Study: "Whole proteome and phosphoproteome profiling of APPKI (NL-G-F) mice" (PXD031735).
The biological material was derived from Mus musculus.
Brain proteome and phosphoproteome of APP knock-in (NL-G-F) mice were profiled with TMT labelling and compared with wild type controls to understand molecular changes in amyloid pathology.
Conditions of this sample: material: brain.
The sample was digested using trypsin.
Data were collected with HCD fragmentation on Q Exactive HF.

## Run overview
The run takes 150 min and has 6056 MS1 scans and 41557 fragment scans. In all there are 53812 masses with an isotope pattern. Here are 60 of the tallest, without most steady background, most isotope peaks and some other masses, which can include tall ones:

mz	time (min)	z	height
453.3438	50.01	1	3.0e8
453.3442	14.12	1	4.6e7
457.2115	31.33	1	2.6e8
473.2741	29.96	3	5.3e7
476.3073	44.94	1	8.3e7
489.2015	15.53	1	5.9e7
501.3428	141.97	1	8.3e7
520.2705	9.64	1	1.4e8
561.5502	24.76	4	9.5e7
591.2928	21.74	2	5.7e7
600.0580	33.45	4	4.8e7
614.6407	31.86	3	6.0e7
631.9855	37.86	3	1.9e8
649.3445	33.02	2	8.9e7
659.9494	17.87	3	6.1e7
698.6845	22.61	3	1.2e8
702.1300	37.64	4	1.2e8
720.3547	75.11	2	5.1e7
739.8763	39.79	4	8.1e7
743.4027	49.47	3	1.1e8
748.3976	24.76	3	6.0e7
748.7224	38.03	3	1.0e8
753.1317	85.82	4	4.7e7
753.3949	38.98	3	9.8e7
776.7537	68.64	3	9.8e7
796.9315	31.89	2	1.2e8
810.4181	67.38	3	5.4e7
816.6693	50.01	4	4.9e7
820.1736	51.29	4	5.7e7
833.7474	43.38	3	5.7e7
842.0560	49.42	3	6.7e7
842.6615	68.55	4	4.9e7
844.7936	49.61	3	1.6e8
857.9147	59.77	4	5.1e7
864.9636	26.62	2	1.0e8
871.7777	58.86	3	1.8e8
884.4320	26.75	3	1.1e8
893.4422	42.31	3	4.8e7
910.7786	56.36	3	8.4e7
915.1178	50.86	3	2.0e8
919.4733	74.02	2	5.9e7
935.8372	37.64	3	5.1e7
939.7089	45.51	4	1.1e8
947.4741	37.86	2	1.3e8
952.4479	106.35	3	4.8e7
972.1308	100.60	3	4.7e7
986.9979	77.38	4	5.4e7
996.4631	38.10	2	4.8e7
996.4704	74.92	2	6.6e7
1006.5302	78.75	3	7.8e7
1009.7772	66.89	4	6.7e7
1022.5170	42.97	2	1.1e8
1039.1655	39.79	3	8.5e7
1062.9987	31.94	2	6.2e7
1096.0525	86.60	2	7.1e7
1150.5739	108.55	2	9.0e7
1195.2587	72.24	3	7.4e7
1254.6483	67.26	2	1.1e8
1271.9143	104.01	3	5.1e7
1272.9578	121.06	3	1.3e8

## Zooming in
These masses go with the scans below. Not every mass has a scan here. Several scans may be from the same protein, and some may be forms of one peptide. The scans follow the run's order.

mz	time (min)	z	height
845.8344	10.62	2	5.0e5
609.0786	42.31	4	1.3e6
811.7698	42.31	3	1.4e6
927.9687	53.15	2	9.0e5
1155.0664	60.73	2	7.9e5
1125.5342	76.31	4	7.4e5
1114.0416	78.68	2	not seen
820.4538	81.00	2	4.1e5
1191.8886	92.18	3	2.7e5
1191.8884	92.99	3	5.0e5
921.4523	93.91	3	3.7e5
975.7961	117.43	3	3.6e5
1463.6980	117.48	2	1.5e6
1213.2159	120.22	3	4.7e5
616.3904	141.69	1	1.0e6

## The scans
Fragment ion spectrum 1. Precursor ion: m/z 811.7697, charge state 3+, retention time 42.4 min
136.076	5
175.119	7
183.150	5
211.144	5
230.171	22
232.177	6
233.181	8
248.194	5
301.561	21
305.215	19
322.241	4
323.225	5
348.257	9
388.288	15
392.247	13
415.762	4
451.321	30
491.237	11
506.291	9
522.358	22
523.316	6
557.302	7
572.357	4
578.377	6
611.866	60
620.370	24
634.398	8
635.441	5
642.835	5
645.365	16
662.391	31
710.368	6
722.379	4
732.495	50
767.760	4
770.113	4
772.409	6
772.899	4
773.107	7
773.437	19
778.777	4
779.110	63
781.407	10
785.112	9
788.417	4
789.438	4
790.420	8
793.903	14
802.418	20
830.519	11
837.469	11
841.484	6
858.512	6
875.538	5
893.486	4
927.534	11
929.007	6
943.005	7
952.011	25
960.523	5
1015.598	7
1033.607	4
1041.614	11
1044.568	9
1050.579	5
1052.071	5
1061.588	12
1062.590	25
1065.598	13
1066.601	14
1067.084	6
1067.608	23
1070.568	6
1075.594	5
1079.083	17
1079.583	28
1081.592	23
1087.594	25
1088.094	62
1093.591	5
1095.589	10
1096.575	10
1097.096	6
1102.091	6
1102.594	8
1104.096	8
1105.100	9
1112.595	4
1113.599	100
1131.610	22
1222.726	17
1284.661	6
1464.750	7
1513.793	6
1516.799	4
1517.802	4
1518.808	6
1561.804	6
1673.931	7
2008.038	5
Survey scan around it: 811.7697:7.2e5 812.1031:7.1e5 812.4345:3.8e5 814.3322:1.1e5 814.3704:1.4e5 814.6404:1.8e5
Fragment assignments: y1+ = 451.321; y2+ = 522.358; y3+ = 635.441; y4+ = 732.495; y8+ = 1222.726; y8++ = 611.866; b1+ = 392.247; b2+ = 506.291; b3+ = 662.391; b5+ = 858.512; y13-H3PO4+ = 1673.931; y13-H3PO4++ = 837.469; b3-NH3+ = 645.365; b5-NH3+ = 841.484; b6-H3PO4+ = 927.534; b8-H3PO4+ = 1113.599; b8-H3PO4++ = 557.302; b10-H3PO4+ = 1284.661; b10-H3PO4++ = 642.835; b12-H3PO4++ = 802.418; b15-H3PO4++ = 943.005; a3+ = 634.398; a5+ = 830.519; prec-H3PO4+++ = 779.110; internal GNYR = 491.237; immonium Y = 136.076; cleaved tag = 305.215
Possible sequences:
* (tmtpro)-SNRPVS(ph)ADGNYRPLAK(tmtpro)	confident
Protein: Pericentriolar material 1 protein (Pcm1, Q9R0L6)

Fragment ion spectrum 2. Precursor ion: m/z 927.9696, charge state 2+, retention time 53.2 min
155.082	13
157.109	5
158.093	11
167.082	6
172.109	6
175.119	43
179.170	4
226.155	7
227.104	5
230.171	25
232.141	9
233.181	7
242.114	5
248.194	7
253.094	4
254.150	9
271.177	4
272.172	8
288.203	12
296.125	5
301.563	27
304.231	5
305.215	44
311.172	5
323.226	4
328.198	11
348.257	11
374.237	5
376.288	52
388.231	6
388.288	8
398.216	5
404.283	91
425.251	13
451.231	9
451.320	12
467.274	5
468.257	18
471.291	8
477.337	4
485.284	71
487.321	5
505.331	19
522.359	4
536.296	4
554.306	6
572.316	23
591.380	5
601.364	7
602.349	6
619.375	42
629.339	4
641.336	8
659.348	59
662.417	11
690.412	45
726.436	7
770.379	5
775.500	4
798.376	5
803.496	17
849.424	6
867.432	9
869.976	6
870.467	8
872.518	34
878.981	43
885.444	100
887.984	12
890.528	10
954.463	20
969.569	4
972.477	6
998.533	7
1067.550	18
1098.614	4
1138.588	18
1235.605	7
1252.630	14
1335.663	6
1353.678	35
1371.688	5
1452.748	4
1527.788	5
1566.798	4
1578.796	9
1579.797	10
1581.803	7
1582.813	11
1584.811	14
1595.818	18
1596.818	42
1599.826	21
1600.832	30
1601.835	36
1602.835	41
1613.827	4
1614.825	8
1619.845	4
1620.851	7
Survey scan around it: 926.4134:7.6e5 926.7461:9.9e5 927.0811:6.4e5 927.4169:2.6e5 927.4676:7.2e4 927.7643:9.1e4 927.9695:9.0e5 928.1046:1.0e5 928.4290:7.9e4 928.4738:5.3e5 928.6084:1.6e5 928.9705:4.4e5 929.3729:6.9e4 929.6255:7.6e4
Fragment assignments: y1+ = 175.119; y2+ = 232.141; y4+ = 388.231; y5+ = 485.284; y6+ = 572.316; y7+ = 659.348; y9+ = 885.444; b1+ = 404.283; b2+ = 505.331; b3+ = 619.375; b4+ = 690.412; b5+ = 803.496; b7+ = 1067.550; y1-H2O+ = 157.109; y1-NH3+ = 158.093; y5-NH3+ = 468.257; y6-H2O+ = 554.306; y7-H2O+ = 641.336; y8-H2O+ = 770.379; y9-H2O+ = 867.432; y10-H3PO4+ = 954.463; y12-H3PO4+ = 1138.588; y13-H3PO4+ = 1252.630; y14-H3PO4+ = 1353.678; b2-H2O+ = 487.321; b3-H2O+ = 601.364; b3-NH3+ = 602.349; b6-H3PO4+ = 872.518; b7-H3PO4+ = 969.569; b8-H3PO4+ = 1098.614; a1+ = 376.288; a2+ = 477.337; a3+ = 591.380; a4+ = 662.417; a5+ = 775.500; prec-H3PO4++ = 878.981; internal PG = 155.082; internal PE = 227.104; internal SPG = 242.114; internal PGV = 254.150; internal PGVG = 311.172; cleaved tag = 305.215
Possible sequences:
* (tmtpro)-VTNAIS(ph)PESSPGVGR	probable
Protein: Pericentriolar material 1 protein (Pcm1, Q9R0L6)

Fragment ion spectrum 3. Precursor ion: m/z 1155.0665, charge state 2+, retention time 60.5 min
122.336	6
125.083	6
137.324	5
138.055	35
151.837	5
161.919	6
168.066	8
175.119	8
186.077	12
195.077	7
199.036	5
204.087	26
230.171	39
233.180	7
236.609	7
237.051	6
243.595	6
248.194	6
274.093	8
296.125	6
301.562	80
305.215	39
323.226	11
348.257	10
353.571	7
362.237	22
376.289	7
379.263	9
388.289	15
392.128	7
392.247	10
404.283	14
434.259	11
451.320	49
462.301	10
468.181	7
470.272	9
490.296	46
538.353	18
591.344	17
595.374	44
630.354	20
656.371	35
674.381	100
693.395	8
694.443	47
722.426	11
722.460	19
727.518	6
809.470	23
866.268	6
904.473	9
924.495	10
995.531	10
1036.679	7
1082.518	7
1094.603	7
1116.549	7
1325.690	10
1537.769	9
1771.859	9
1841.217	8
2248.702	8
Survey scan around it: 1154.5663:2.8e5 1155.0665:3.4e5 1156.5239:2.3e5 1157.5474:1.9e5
Fragment assignments: y1+ = 451.320; y2+ = 538.353; y3+ = 595.374; y4+ = 694.443; y5+ = 809.470; y6+ = 924.495; y7+ = 995.531; y8+ = 1094.603; b1+ = 362.237; b2+ = 490.296; b3+ = 591.344; b6+ = 904.473; b4-H2O+ = 674.381; b8-H3PO4+ = 1116.549; a2+ = 462.301; cleaved tag = 305.215
Possible sequences:
* (tmtpro)-GQTTPDT(ph)EVADDVGSK(tmtpro) as its M+1 isotope	possible
* (tmtpro)-GQTT(ph)PDTEVADDVGSK(tmtpro) as its M+1 isotope	possible
Protein: Dystrophin-related protein 2 (Drp2, Q05AA6)

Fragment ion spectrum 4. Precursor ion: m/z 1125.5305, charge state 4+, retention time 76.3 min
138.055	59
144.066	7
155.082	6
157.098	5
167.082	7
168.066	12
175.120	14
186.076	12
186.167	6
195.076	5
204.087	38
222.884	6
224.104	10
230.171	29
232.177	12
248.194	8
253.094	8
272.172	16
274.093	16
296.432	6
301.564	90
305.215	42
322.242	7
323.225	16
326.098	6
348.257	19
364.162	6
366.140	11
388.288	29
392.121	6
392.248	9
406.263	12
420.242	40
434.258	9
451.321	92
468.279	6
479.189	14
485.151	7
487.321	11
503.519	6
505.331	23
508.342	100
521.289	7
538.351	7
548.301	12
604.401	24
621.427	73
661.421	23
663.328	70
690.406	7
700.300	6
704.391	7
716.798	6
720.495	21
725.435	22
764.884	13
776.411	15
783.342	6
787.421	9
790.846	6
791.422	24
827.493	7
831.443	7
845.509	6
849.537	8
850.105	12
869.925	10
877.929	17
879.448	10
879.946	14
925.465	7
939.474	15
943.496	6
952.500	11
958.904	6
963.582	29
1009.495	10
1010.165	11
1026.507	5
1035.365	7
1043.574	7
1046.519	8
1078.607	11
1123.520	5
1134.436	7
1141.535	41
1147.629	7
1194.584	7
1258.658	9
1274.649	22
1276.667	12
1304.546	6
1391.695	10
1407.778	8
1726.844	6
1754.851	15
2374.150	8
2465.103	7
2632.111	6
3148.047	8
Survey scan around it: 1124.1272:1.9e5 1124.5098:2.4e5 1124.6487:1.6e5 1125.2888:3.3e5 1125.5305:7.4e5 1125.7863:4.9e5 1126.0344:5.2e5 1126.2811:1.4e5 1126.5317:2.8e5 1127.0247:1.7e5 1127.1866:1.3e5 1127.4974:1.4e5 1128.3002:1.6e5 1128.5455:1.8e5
Fragment assignments: y1+ = 451.321; y2+ = 508.342; y3+ = 621.427; y4+ = 720.495; y5+ = 849.537; y6+ = 963.582; y7+ = 1078.607; b1+ = 420.242; b2+ = 548.301; b3+ = 663.328; b4+ = 776.411; b5+ = 939.474; b6+ = 1026.507; b7+ = 1141.535; b8++ = 787.421; y3-NH3+ = 604.401; y8-H3PO4+ = 1147.629; y9-H3PO4+ = 1276.667; y10-H3PO4+ = 1391.695; y11-H3PO4++ = 764.884; y13-H3PO4+ = 1754.851; y13-H3PO4++ = 877.929; b7-H2O+ = 1123.520; b10-H3PO4++ = 879.448; b14-H3PO4++ = 1274.649; a1+ = 392.248; internal HD = 253.094; internal PEH = 364.162; internal DPEH = 479.189; internal DK(tmtpro)EN = 791.422; cleaved tag = 305.215; b10-H3PO4++ isotope = 879.946
Possible sequences:
* (tmtpro)-DQDLYSDK(tmtpro)S(ph)DK(tmtpro)ENDPEHDES(ph)DNEVLGK(tmtpro) as its M+1 isotope	confident
Protein: Oxysterol-binding protein-related protein 8 (Osbpl8, B9EJ86)

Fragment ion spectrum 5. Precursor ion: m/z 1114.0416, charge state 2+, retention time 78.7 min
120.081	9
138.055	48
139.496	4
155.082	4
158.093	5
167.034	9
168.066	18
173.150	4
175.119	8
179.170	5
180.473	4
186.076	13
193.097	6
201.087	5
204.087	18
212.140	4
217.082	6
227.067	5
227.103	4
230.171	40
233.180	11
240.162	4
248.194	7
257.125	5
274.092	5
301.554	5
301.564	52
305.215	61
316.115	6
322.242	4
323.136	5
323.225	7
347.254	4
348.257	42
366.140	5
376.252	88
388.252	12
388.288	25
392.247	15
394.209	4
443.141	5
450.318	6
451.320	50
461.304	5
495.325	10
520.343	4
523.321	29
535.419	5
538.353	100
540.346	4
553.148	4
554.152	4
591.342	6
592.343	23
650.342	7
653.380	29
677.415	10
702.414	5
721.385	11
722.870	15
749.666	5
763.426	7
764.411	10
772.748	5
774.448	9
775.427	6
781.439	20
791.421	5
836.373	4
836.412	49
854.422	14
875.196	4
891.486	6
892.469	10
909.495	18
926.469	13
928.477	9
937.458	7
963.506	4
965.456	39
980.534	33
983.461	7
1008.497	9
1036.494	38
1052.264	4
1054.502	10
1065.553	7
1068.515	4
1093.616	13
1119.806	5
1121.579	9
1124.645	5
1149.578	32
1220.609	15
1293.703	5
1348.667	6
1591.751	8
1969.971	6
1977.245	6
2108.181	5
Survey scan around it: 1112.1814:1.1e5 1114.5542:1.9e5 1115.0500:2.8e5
Fragment assignments: y1+ = 451.320; y2+ = 538.353; y3+ = 653.380; y4+ = 781.439; y5+ = 909.495; y6+ = 980.534; y7+ = 1093.616; y9+ = 1293.703; b1+ = 376.252; b2+ = 523.321; y2-H2O+ = 520.343; y4-H2O+ = 763.426; y4-NH3+ = 764.411; y5-H2O+ = 891.486; y5-NH3+ = 892.469; y6-NH3+ = 963.506; b3-H3PO4+ = 592.343; b4-H3PO4+ = 721.385; b5-H3PO4+ = 836.412; b6-H3PO4+ = 965.456; b7-H3PO4+ = 1036.494; b8-H3PO4+ = 1149.578; b9-H3PO4+ = 1220.609; b10-H3PO4+ = 1348.667; b12-H3PO4+ = 1591.751; a1+ = 348.257; a2+ = 495.325; internal EA = 201.087; internal QQ = 257.125; internal DEA = 316.115; immonium F = 120.081; cleaved tag = 305.215
Possible sequences:
* (tmtpro)-AFS(ph)EDEALAQQDSK(tmtpro)	confident
Protein: Rho GTPase-activating protein 39 (Arhgap39, P59281)

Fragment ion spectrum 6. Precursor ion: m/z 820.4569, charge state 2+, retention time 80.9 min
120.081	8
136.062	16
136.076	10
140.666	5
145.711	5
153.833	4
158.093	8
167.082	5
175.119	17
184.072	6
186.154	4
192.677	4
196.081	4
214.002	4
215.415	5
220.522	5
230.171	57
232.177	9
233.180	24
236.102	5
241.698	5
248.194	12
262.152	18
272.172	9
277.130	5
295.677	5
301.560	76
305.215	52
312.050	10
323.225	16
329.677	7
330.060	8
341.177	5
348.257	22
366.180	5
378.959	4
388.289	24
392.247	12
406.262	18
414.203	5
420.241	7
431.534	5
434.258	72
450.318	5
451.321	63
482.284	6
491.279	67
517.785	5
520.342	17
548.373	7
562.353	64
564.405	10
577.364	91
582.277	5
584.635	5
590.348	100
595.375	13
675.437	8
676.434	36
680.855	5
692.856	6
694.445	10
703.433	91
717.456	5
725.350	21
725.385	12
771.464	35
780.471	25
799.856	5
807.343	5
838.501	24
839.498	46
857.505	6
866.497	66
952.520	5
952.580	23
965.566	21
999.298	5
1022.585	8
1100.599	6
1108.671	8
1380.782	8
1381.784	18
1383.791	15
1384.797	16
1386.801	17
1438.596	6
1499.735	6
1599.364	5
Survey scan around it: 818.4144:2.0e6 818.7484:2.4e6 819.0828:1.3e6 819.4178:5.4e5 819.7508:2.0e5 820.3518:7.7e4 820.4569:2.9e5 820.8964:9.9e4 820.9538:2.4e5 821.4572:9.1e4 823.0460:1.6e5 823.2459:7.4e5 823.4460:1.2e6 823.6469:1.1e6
Fragment assignments: y1+ = 451.321; b1+ = 434.258; b2+ = 491.279; b3+ = 590.348; b4+ = 703.433; b5+ = 866.497; b6+ = 965.566; b7+ = 1022.585; y2-H3PO4+ = 520.342; y3-H3PO4+ = 577.364; y4-H3PO4+ = 676.434; y5-H3PO4+ = 839.498; y6-H3PO4+ = 952.580; y8-H3PO4+ = 1108.671; a1+ = 406.262; a3+ = 562.353; a4+ = 675.437; a5+ = 838.501; prec-H3PO4++ = 771.464; immonium Y = 136.076; cleaved tag = 305.215
Possible sequences:
* (tmtpro)-EGVLYVGS(ph)K(tmtpro)	confident
Protein: Alpha-synuclein (Snca, O55042) (or a close relative)

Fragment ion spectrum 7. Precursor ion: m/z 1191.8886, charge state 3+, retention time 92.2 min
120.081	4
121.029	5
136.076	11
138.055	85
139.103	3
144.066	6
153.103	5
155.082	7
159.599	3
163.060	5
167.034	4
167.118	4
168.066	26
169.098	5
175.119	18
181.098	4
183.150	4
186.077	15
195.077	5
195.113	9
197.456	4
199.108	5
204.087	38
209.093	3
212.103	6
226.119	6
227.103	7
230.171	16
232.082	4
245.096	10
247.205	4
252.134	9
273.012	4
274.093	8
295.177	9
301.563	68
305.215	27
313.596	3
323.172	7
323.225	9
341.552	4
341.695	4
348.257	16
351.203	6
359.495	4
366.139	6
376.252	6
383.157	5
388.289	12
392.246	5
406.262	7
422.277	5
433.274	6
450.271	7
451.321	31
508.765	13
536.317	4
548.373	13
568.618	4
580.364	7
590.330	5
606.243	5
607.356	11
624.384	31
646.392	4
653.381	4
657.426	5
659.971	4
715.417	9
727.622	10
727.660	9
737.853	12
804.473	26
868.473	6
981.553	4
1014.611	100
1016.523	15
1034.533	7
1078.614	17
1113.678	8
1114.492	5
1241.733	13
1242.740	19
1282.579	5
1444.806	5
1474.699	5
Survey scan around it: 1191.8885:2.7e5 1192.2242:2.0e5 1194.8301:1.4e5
Fragment assignments: y1+ = 175.119; y6+ = 624.384; y8+ = 868.473; y9+ = 981.553; y10+ = 1078.614; y13++ = 653.381; b1+ = 433.274; b3+ = 646.392; b6+ = 1114.492; y6-NH3+ = 607.356; y8-CH4SO+ = 804.473; y10-CH4SO+ = 1014.611; y11-CH4SO+ = 1113.678; y13-CH4SO+ = 1241.733; b4-H3PO4+ = 715.417; b6-H3PO4+ = 1016.523; b6-H3PO4++ = 508.765; b10-H3PO4+ = 1474.699; b10-H3PO4++ = 737.853; immonium Y = 136.076; cleaved tag = 305.215; y13-CH4SO+ isotope = 1242.740
Possible sequences:
* (tmtpro)-QRGS(ph)WDSQQDGSGYESDGAVPLPM(ox)PGPVVR as its M+1 isotope	probable
Protein: Rho GTPase-activating protein 39 (Arhgap39, P59281)

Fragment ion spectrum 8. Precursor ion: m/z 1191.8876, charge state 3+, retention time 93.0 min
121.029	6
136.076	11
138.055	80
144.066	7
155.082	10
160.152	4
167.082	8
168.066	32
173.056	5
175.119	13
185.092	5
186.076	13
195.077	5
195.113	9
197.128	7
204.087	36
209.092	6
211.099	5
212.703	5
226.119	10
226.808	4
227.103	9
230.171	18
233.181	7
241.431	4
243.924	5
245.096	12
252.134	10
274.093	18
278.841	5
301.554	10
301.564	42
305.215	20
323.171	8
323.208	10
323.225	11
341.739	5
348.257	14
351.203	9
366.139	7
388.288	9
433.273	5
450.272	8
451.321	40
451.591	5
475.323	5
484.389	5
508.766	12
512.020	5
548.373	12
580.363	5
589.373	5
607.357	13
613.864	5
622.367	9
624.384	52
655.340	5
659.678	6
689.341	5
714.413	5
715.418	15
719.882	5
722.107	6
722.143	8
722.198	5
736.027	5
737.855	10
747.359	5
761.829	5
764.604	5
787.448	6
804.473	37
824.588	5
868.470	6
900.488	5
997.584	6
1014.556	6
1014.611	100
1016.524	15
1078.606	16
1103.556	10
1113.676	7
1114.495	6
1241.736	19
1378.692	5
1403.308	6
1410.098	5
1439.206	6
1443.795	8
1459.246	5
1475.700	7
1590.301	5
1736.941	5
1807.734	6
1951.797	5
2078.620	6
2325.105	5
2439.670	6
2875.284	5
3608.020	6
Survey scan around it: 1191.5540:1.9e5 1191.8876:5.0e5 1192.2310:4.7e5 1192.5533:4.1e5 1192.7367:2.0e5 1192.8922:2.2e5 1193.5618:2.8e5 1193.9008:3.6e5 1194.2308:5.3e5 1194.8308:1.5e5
Fragment assignments: y1+ = 175.119; y6+ = 624.384; y8+ = 868.470; y10+ = 1078.606; b1+ = 433.273; b2+ = 589.373; b6+ = 1114.495; y6-NH3+ = 607.357; y8-CH4SO+ = 804.473; y10-CH4SO+ = 1014.611; y11-CH4SO+ = 1113.676; y13-CH4SO+ = 1241.736; y15-CH4SO+ = 1443.795; b4-H3PO4+ = 715.418; b6-H3PO4+ = 1016.524; b6-H3PO4++ = 508.766; b7-H3PO4+ = 1103.556; b10-H3PO4++ = 737.855; immonium Y = 136.076; cleaved tag = 305.215
Possible sequences:
* (tmtpro)-QRGS(ph)WDSQQDGSGYESDGAVPLPM(ox)PGPVVR as its M+1 isotope	probable
Protein: Rho GTPase-activating protein 39 (Arhgap39, P59281)

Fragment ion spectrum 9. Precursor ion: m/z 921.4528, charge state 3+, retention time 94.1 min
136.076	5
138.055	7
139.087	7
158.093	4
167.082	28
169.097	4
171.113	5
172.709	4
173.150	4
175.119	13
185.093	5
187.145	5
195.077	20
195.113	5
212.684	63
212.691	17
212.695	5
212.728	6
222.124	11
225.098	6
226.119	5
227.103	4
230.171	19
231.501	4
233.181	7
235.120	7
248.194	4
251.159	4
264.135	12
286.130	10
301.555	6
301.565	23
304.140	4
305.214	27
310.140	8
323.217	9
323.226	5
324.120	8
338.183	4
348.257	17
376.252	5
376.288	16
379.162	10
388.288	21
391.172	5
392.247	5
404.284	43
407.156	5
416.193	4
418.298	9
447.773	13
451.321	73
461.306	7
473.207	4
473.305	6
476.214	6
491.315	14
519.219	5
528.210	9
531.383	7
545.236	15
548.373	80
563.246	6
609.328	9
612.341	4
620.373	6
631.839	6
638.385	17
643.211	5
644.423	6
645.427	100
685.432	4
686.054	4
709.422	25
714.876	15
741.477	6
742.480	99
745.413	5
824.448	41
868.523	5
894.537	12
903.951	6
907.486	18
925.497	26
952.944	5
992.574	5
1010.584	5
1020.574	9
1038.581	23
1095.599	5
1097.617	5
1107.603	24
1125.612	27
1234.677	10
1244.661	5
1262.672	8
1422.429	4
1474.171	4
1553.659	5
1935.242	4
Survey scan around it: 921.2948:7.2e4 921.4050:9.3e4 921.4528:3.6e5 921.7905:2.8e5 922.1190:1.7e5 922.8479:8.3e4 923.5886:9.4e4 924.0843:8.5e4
Fragment assignments: y1+ = 451.321; y2+ = 548.373; y3+ = 645.427; y3++ = 323.217; y4+ = 742.480; b1+ = 404.284; b2+ = 491.315; b3+ = 638.385; b4+ = 709.422; b5+ = 824.448; b6+ = 925.497; b7+ = 1038.581; b8+ = 1125.612; b9+ = 1262.672; b9++ = 631.839; b2-H2O+ = 473.305; b3-H2O+ = 620.373; b6-H2O+ = 907.486; b7-H2O+ = 1020.574; b8-H2O+ = 1107.603; b9-H2O+ = 1244.661; b11-H3PO4++ = 714.876; a1+ = 376.288; a7+ = 1010.584; a8+ = 1097.617; a9+ = 1234.677; internal PP = 195.113; internal SH = 225.098; internal PE = 227.103; internal HP = 235.120; internal ISH = 338.183; cleaved tag = 305.214
Possible sequences:
* (tmtpro)-VSFADTISHPS(ph)PETS(ph)PPPK(tmtpro)	likely
* (tmtpro)-VSFADTISHPS(ph)PET(ph)SPPPK(tmtpro)	unlikely
Protein: Protein fantom (Rpgrip1l, Q8CG73)

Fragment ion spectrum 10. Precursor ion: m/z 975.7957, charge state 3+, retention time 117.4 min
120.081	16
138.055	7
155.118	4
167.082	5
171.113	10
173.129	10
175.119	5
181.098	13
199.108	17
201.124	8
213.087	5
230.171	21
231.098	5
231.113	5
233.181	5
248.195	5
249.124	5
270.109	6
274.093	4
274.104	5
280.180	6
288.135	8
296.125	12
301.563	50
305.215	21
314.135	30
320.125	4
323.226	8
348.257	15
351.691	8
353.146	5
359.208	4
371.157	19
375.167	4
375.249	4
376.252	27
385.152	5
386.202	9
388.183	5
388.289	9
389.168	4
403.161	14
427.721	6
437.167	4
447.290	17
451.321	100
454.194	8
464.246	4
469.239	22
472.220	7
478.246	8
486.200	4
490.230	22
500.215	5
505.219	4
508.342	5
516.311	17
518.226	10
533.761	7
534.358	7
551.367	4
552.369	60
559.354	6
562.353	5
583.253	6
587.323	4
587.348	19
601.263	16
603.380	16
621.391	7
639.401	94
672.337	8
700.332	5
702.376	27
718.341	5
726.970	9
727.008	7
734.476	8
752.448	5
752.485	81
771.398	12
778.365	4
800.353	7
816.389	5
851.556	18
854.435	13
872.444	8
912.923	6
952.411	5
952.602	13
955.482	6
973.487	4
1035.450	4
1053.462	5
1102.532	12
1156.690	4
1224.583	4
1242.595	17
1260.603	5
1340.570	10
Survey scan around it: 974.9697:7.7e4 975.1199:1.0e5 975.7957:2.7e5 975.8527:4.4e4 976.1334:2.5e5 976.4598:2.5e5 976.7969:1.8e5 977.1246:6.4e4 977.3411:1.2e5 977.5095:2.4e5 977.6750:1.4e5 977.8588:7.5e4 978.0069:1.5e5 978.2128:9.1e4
Fragment assignments: y1+ = 451.321; y2+ = 552.369; y3+ = 639.401; y4+ = 752.485; y5+ = 851.556; y6+ = 952.602; y8+ = 1156.690; b1+ = 376.252; b2+ = 447.290; b5+ = 800.353; y2-H2O+ = 534.358; y3-H2O+ = 621.391; y4-H2O+ = 734.476; b3-H3PO4+ = 516.311; b4-H3PO4+ = 587.348; b5-H3PO4+ = 702.376; a1+ = 348.257; internal TP-CO = 171.113; internal TV-CO = 173.129; internal TP-H2O = 181.098; internal TP = 199.108; internal TV = 201.124; internal TE-H2O = 213.087; internal TE = 231.098; internal FT-H2O = 231.113; internal FT = 249.124; internal TDG = 274.104; internal PTD-H2O = 296.125; internal PTD = 314.135; internal DGF = 320.125; internal PTDG = 371.157; internal TTEG = 389.168; internal PTDGF = 518.226; immonium F = 120.081; cleaved tag = 305.215
Possible sequences:
* (tmtpro)-AAS(ph)ADS(ph)TTEGTPTDGFTVLSTK(tmtpro)	unlikely
* (tmtpro)-AAS(ph)ADSTTEGT(ph)PTDGFTVLSTK(tmtpro)	unlikely
* (tmtpro)-AAS(ph)ADST(ph)TEGTPTDGFTVLSTK(tmtpro)	unlikely
* (tmtpro)-AAS(ph)ADSTT(ph)EGTPTDGFTVLSTK(tmtpro)	unlikely
Protein: Core histone macro-H2A.1 (Macroh2a1, Q9QZQ8)

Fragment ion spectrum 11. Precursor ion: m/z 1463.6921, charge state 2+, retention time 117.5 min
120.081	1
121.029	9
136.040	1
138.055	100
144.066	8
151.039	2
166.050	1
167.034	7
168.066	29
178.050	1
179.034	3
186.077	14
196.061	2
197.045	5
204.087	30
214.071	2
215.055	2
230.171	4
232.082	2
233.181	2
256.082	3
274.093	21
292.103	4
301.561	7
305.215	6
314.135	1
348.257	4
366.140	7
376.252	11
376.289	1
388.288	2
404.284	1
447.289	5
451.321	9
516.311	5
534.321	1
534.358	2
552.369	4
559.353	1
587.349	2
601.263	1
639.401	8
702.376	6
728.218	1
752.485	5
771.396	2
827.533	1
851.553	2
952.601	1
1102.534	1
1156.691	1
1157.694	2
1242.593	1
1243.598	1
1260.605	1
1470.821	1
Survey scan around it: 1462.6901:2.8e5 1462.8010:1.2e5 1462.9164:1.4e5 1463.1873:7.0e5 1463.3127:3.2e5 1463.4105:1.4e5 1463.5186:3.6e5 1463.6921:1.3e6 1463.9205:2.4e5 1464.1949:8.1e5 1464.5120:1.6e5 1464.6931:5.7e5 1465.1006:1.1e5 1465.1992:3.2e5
Fragment assignments: y1+ = 451.321; y2+ = 552.369; y3+ = 639.401; y4+ = 752.485; y5+ = 851.553; y6+ = 952.601; y8+ = 1156.691; b1+ = 376.252; b2+ = 447.289; y2-H2O+ = 534.358; b3-H3PO4+ = 516.311; b4-H3PO4+ = 587.349; b5-H3PO4+ = 702.376; a1+ = 348.257; immonium F = 120.081; cleaved tag = 305.215; y8+ isotope = 1157.694
Possible sequences:
* (tmtpro)-AAS(ph)ADSTTEGT(ph)PTDGFTVLSTK(tmtpro) as its M+1 isotope	possible
* (tmtpro)-AAS(ph)ADSTTEGTPT(ph)DGFTVLSTK(tmtpro) as its M+1 isotope	unlikely
* (tmtpro)-AAS(ph)ADS(ph)TTEGTPTDGFTVLSTK(tmtpro) as its M+1 isotope	unlikely
* (tmtpro)-AAS(ph)ADSTT(ph)EGTPTDGFTVLSTK(tmtpro) as its M+1 isotope	unlikely
Protein: Core histone macro-H2A.1 (Macroh2a1, Q9QZQ8), if the peptide is right

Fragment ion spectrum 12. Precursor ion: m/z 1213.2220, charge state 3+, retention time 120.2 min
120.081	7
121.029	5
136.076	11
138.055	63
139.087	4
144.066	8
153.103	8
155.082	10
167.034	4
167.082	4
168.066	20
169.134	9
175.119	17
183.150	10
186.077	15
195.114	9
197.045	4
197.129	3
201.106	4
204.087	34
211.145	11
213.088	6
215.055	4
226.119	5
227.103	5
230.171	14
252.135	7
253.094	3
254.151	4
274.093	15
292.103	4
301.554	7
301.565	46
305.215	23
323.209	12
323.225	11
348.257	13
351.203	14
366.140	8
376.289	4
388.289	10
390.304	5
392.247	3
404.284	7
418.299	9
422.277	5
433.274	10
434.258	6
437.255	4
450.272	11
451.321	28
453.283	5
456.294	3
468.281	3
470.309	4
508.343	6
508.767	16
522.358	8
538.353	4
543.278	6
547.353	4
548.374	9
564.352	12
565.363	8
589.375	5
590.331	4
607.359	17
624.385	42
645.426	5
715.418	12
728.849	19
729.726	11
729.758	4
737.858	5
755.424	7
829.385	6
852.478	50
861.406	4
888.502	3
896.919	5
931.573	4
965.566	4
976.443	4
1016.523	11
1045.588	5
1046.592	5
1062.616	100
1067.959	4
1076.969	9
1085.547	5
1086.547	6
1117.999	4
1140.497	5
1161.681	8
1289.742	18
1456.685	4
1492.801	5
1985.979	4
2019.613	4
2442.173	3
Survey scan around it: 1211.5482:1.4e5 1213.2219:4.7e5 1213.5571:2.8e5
Fragment assignments: y1+ = 175.119; y4+ = 470.309; y6+ = 624.385; y7+ = 755.424; y8+ = 852.478; y9+ = 965.566; y10+ = 1062.616; y11+ = 1161.681; y13+ = 1289.742; b1+ = 433.274; b2+ = 589.375; y4-NH3+ = 453.283; y6-NH3+ = 607.359; y10-NH3+ = 1045.588; b4-H3PO4+ = 715.418; b6-H3PO4+ = 1016.523; b6-H3PO4++ = 508.767; b10-H3PO4++ = 737.858; internal PGP = 252.135; internal GPV = 254.151; internal PGPV = 351.203; internal PGPVV = 450.272; immonium Y = 136.076; cleaved tag = 305.215; y10-NH3+ isotope = 1046.592
Possible sequences:
* (tmtpro)-QRGS(ph)WDSQQDGSGYES(ph)DGAVPLPMPGPVVR as its M+1 isotope	possible
* (tmtpro)-QRGS(ph)WDSQQDGSGY(ph)ESDGAVPLPMPGPVVR as its M+1 isotope	unlikely
* (tmtpro)-QRGS(ph)WDSQQDGS(ph)GYESDGAVPLPMPGPVVR as its M+1 isotope	unlikely
Protein: Rho GTPase-activating protein 39 (Arhgap39, P59281)

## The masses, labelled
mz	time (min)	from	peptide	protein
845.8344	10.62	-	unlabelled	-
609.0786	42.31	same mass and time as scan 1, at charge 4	(tmtpro)-SNRPVS(ph)ADGNYRPLAK(tmtpro)	Pcm1
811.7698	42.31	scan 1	(tmtpro)-SNRPVS(ph)ADGNYRPLAK(tmtpro)	Pcm1
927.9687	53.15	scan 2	(tmtpro)-VTNAIS(ph)PESSPGVGR	Pcm1
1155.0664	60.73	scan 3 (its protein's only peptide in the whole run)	(tmtpro)-GQTTPDT(ph)EVADDVGSK(tmtpro) as its M+1 isotope (site uncertain)	Drp2 (rests on one peptide)
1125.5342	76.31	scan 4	(tmtpro)-DQDLYSDK(tmtpro)S(ph)DK(tmtpro)ENDPEHDES(ph)DNEVLGK(tmtpro) as its M+1 isotope	Osbpl8
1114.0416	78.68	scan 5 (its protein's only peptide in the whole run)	(tmtpro)-AFS(ph)EDEALAQQDSK(tmtpro)	Arhgap39 (rests on one peptide)
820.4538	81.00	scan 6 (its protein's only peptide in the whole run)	(tmtpro)-EGVLYVGS(ph)K(tmtpro)	Snca (or a close relative) (rests on one peptide)
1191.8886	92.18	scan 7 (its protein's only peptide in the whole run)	(tmtpro)-QRGS(ph)WDSQQDGSGYESDGAVPLPM(ox)PGPVVR as its M+1 isotope	Arhgap39 (rests on one peptide)
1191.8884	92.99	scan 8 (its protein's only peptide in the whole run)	(tmtpro)-QRGS(ph)WDSQQDGSGYESDGAVPLPM(ox)PGPVVR as its M+1 isotope	Arhgap39 (rests on one peptide)
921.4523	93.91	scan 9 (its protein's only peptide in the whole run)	(tmtpro)-VSFADTISHPS(ph)PETS(ph)PPPK(tmtpro) (site uncertain)	Rpgrip1l (rests on one peptide)
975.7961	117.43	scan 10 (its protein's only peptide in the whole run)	(tmtpro)-AAS(ph)ADS(ph)TTEGTPTDGFTVLSTK(tmtpro) (site uncertain)	Macroh2a1 (rests on one peptide)
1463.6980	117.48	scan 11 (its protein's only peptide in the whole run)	(tmtpro)-AAS(ph)ADSTTEGT(ph)PTDGFTVLSTK(tmtpro) as its M+1 isotope (only a guess)	Macroh2a1, if the peptide is right (rests on one peptide)
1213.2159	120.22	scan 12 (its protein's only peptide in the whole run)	(tmtpro)-QRGS(ph)WDSQQDGSGYES(ph)DGAVPLPMPGPVVR as its M+1 isotope (site uncertain)	Arhgap39 (rests on one peptide)
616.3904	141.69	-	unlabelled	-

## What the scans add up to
- Scans 1 and 2: 2 peptides of Pericentriolar material 1 protein (Pcm1, Q9R0L6). These scans cover residues 60-74 and 952-967 of its 2025 residues.
- Scans 5, 7, 8 and 12: 2 peptides of Rho GTPase-activating protein 39 (Arhgap39, P59281). These scans cover residues 565-608 of its 1107 residues.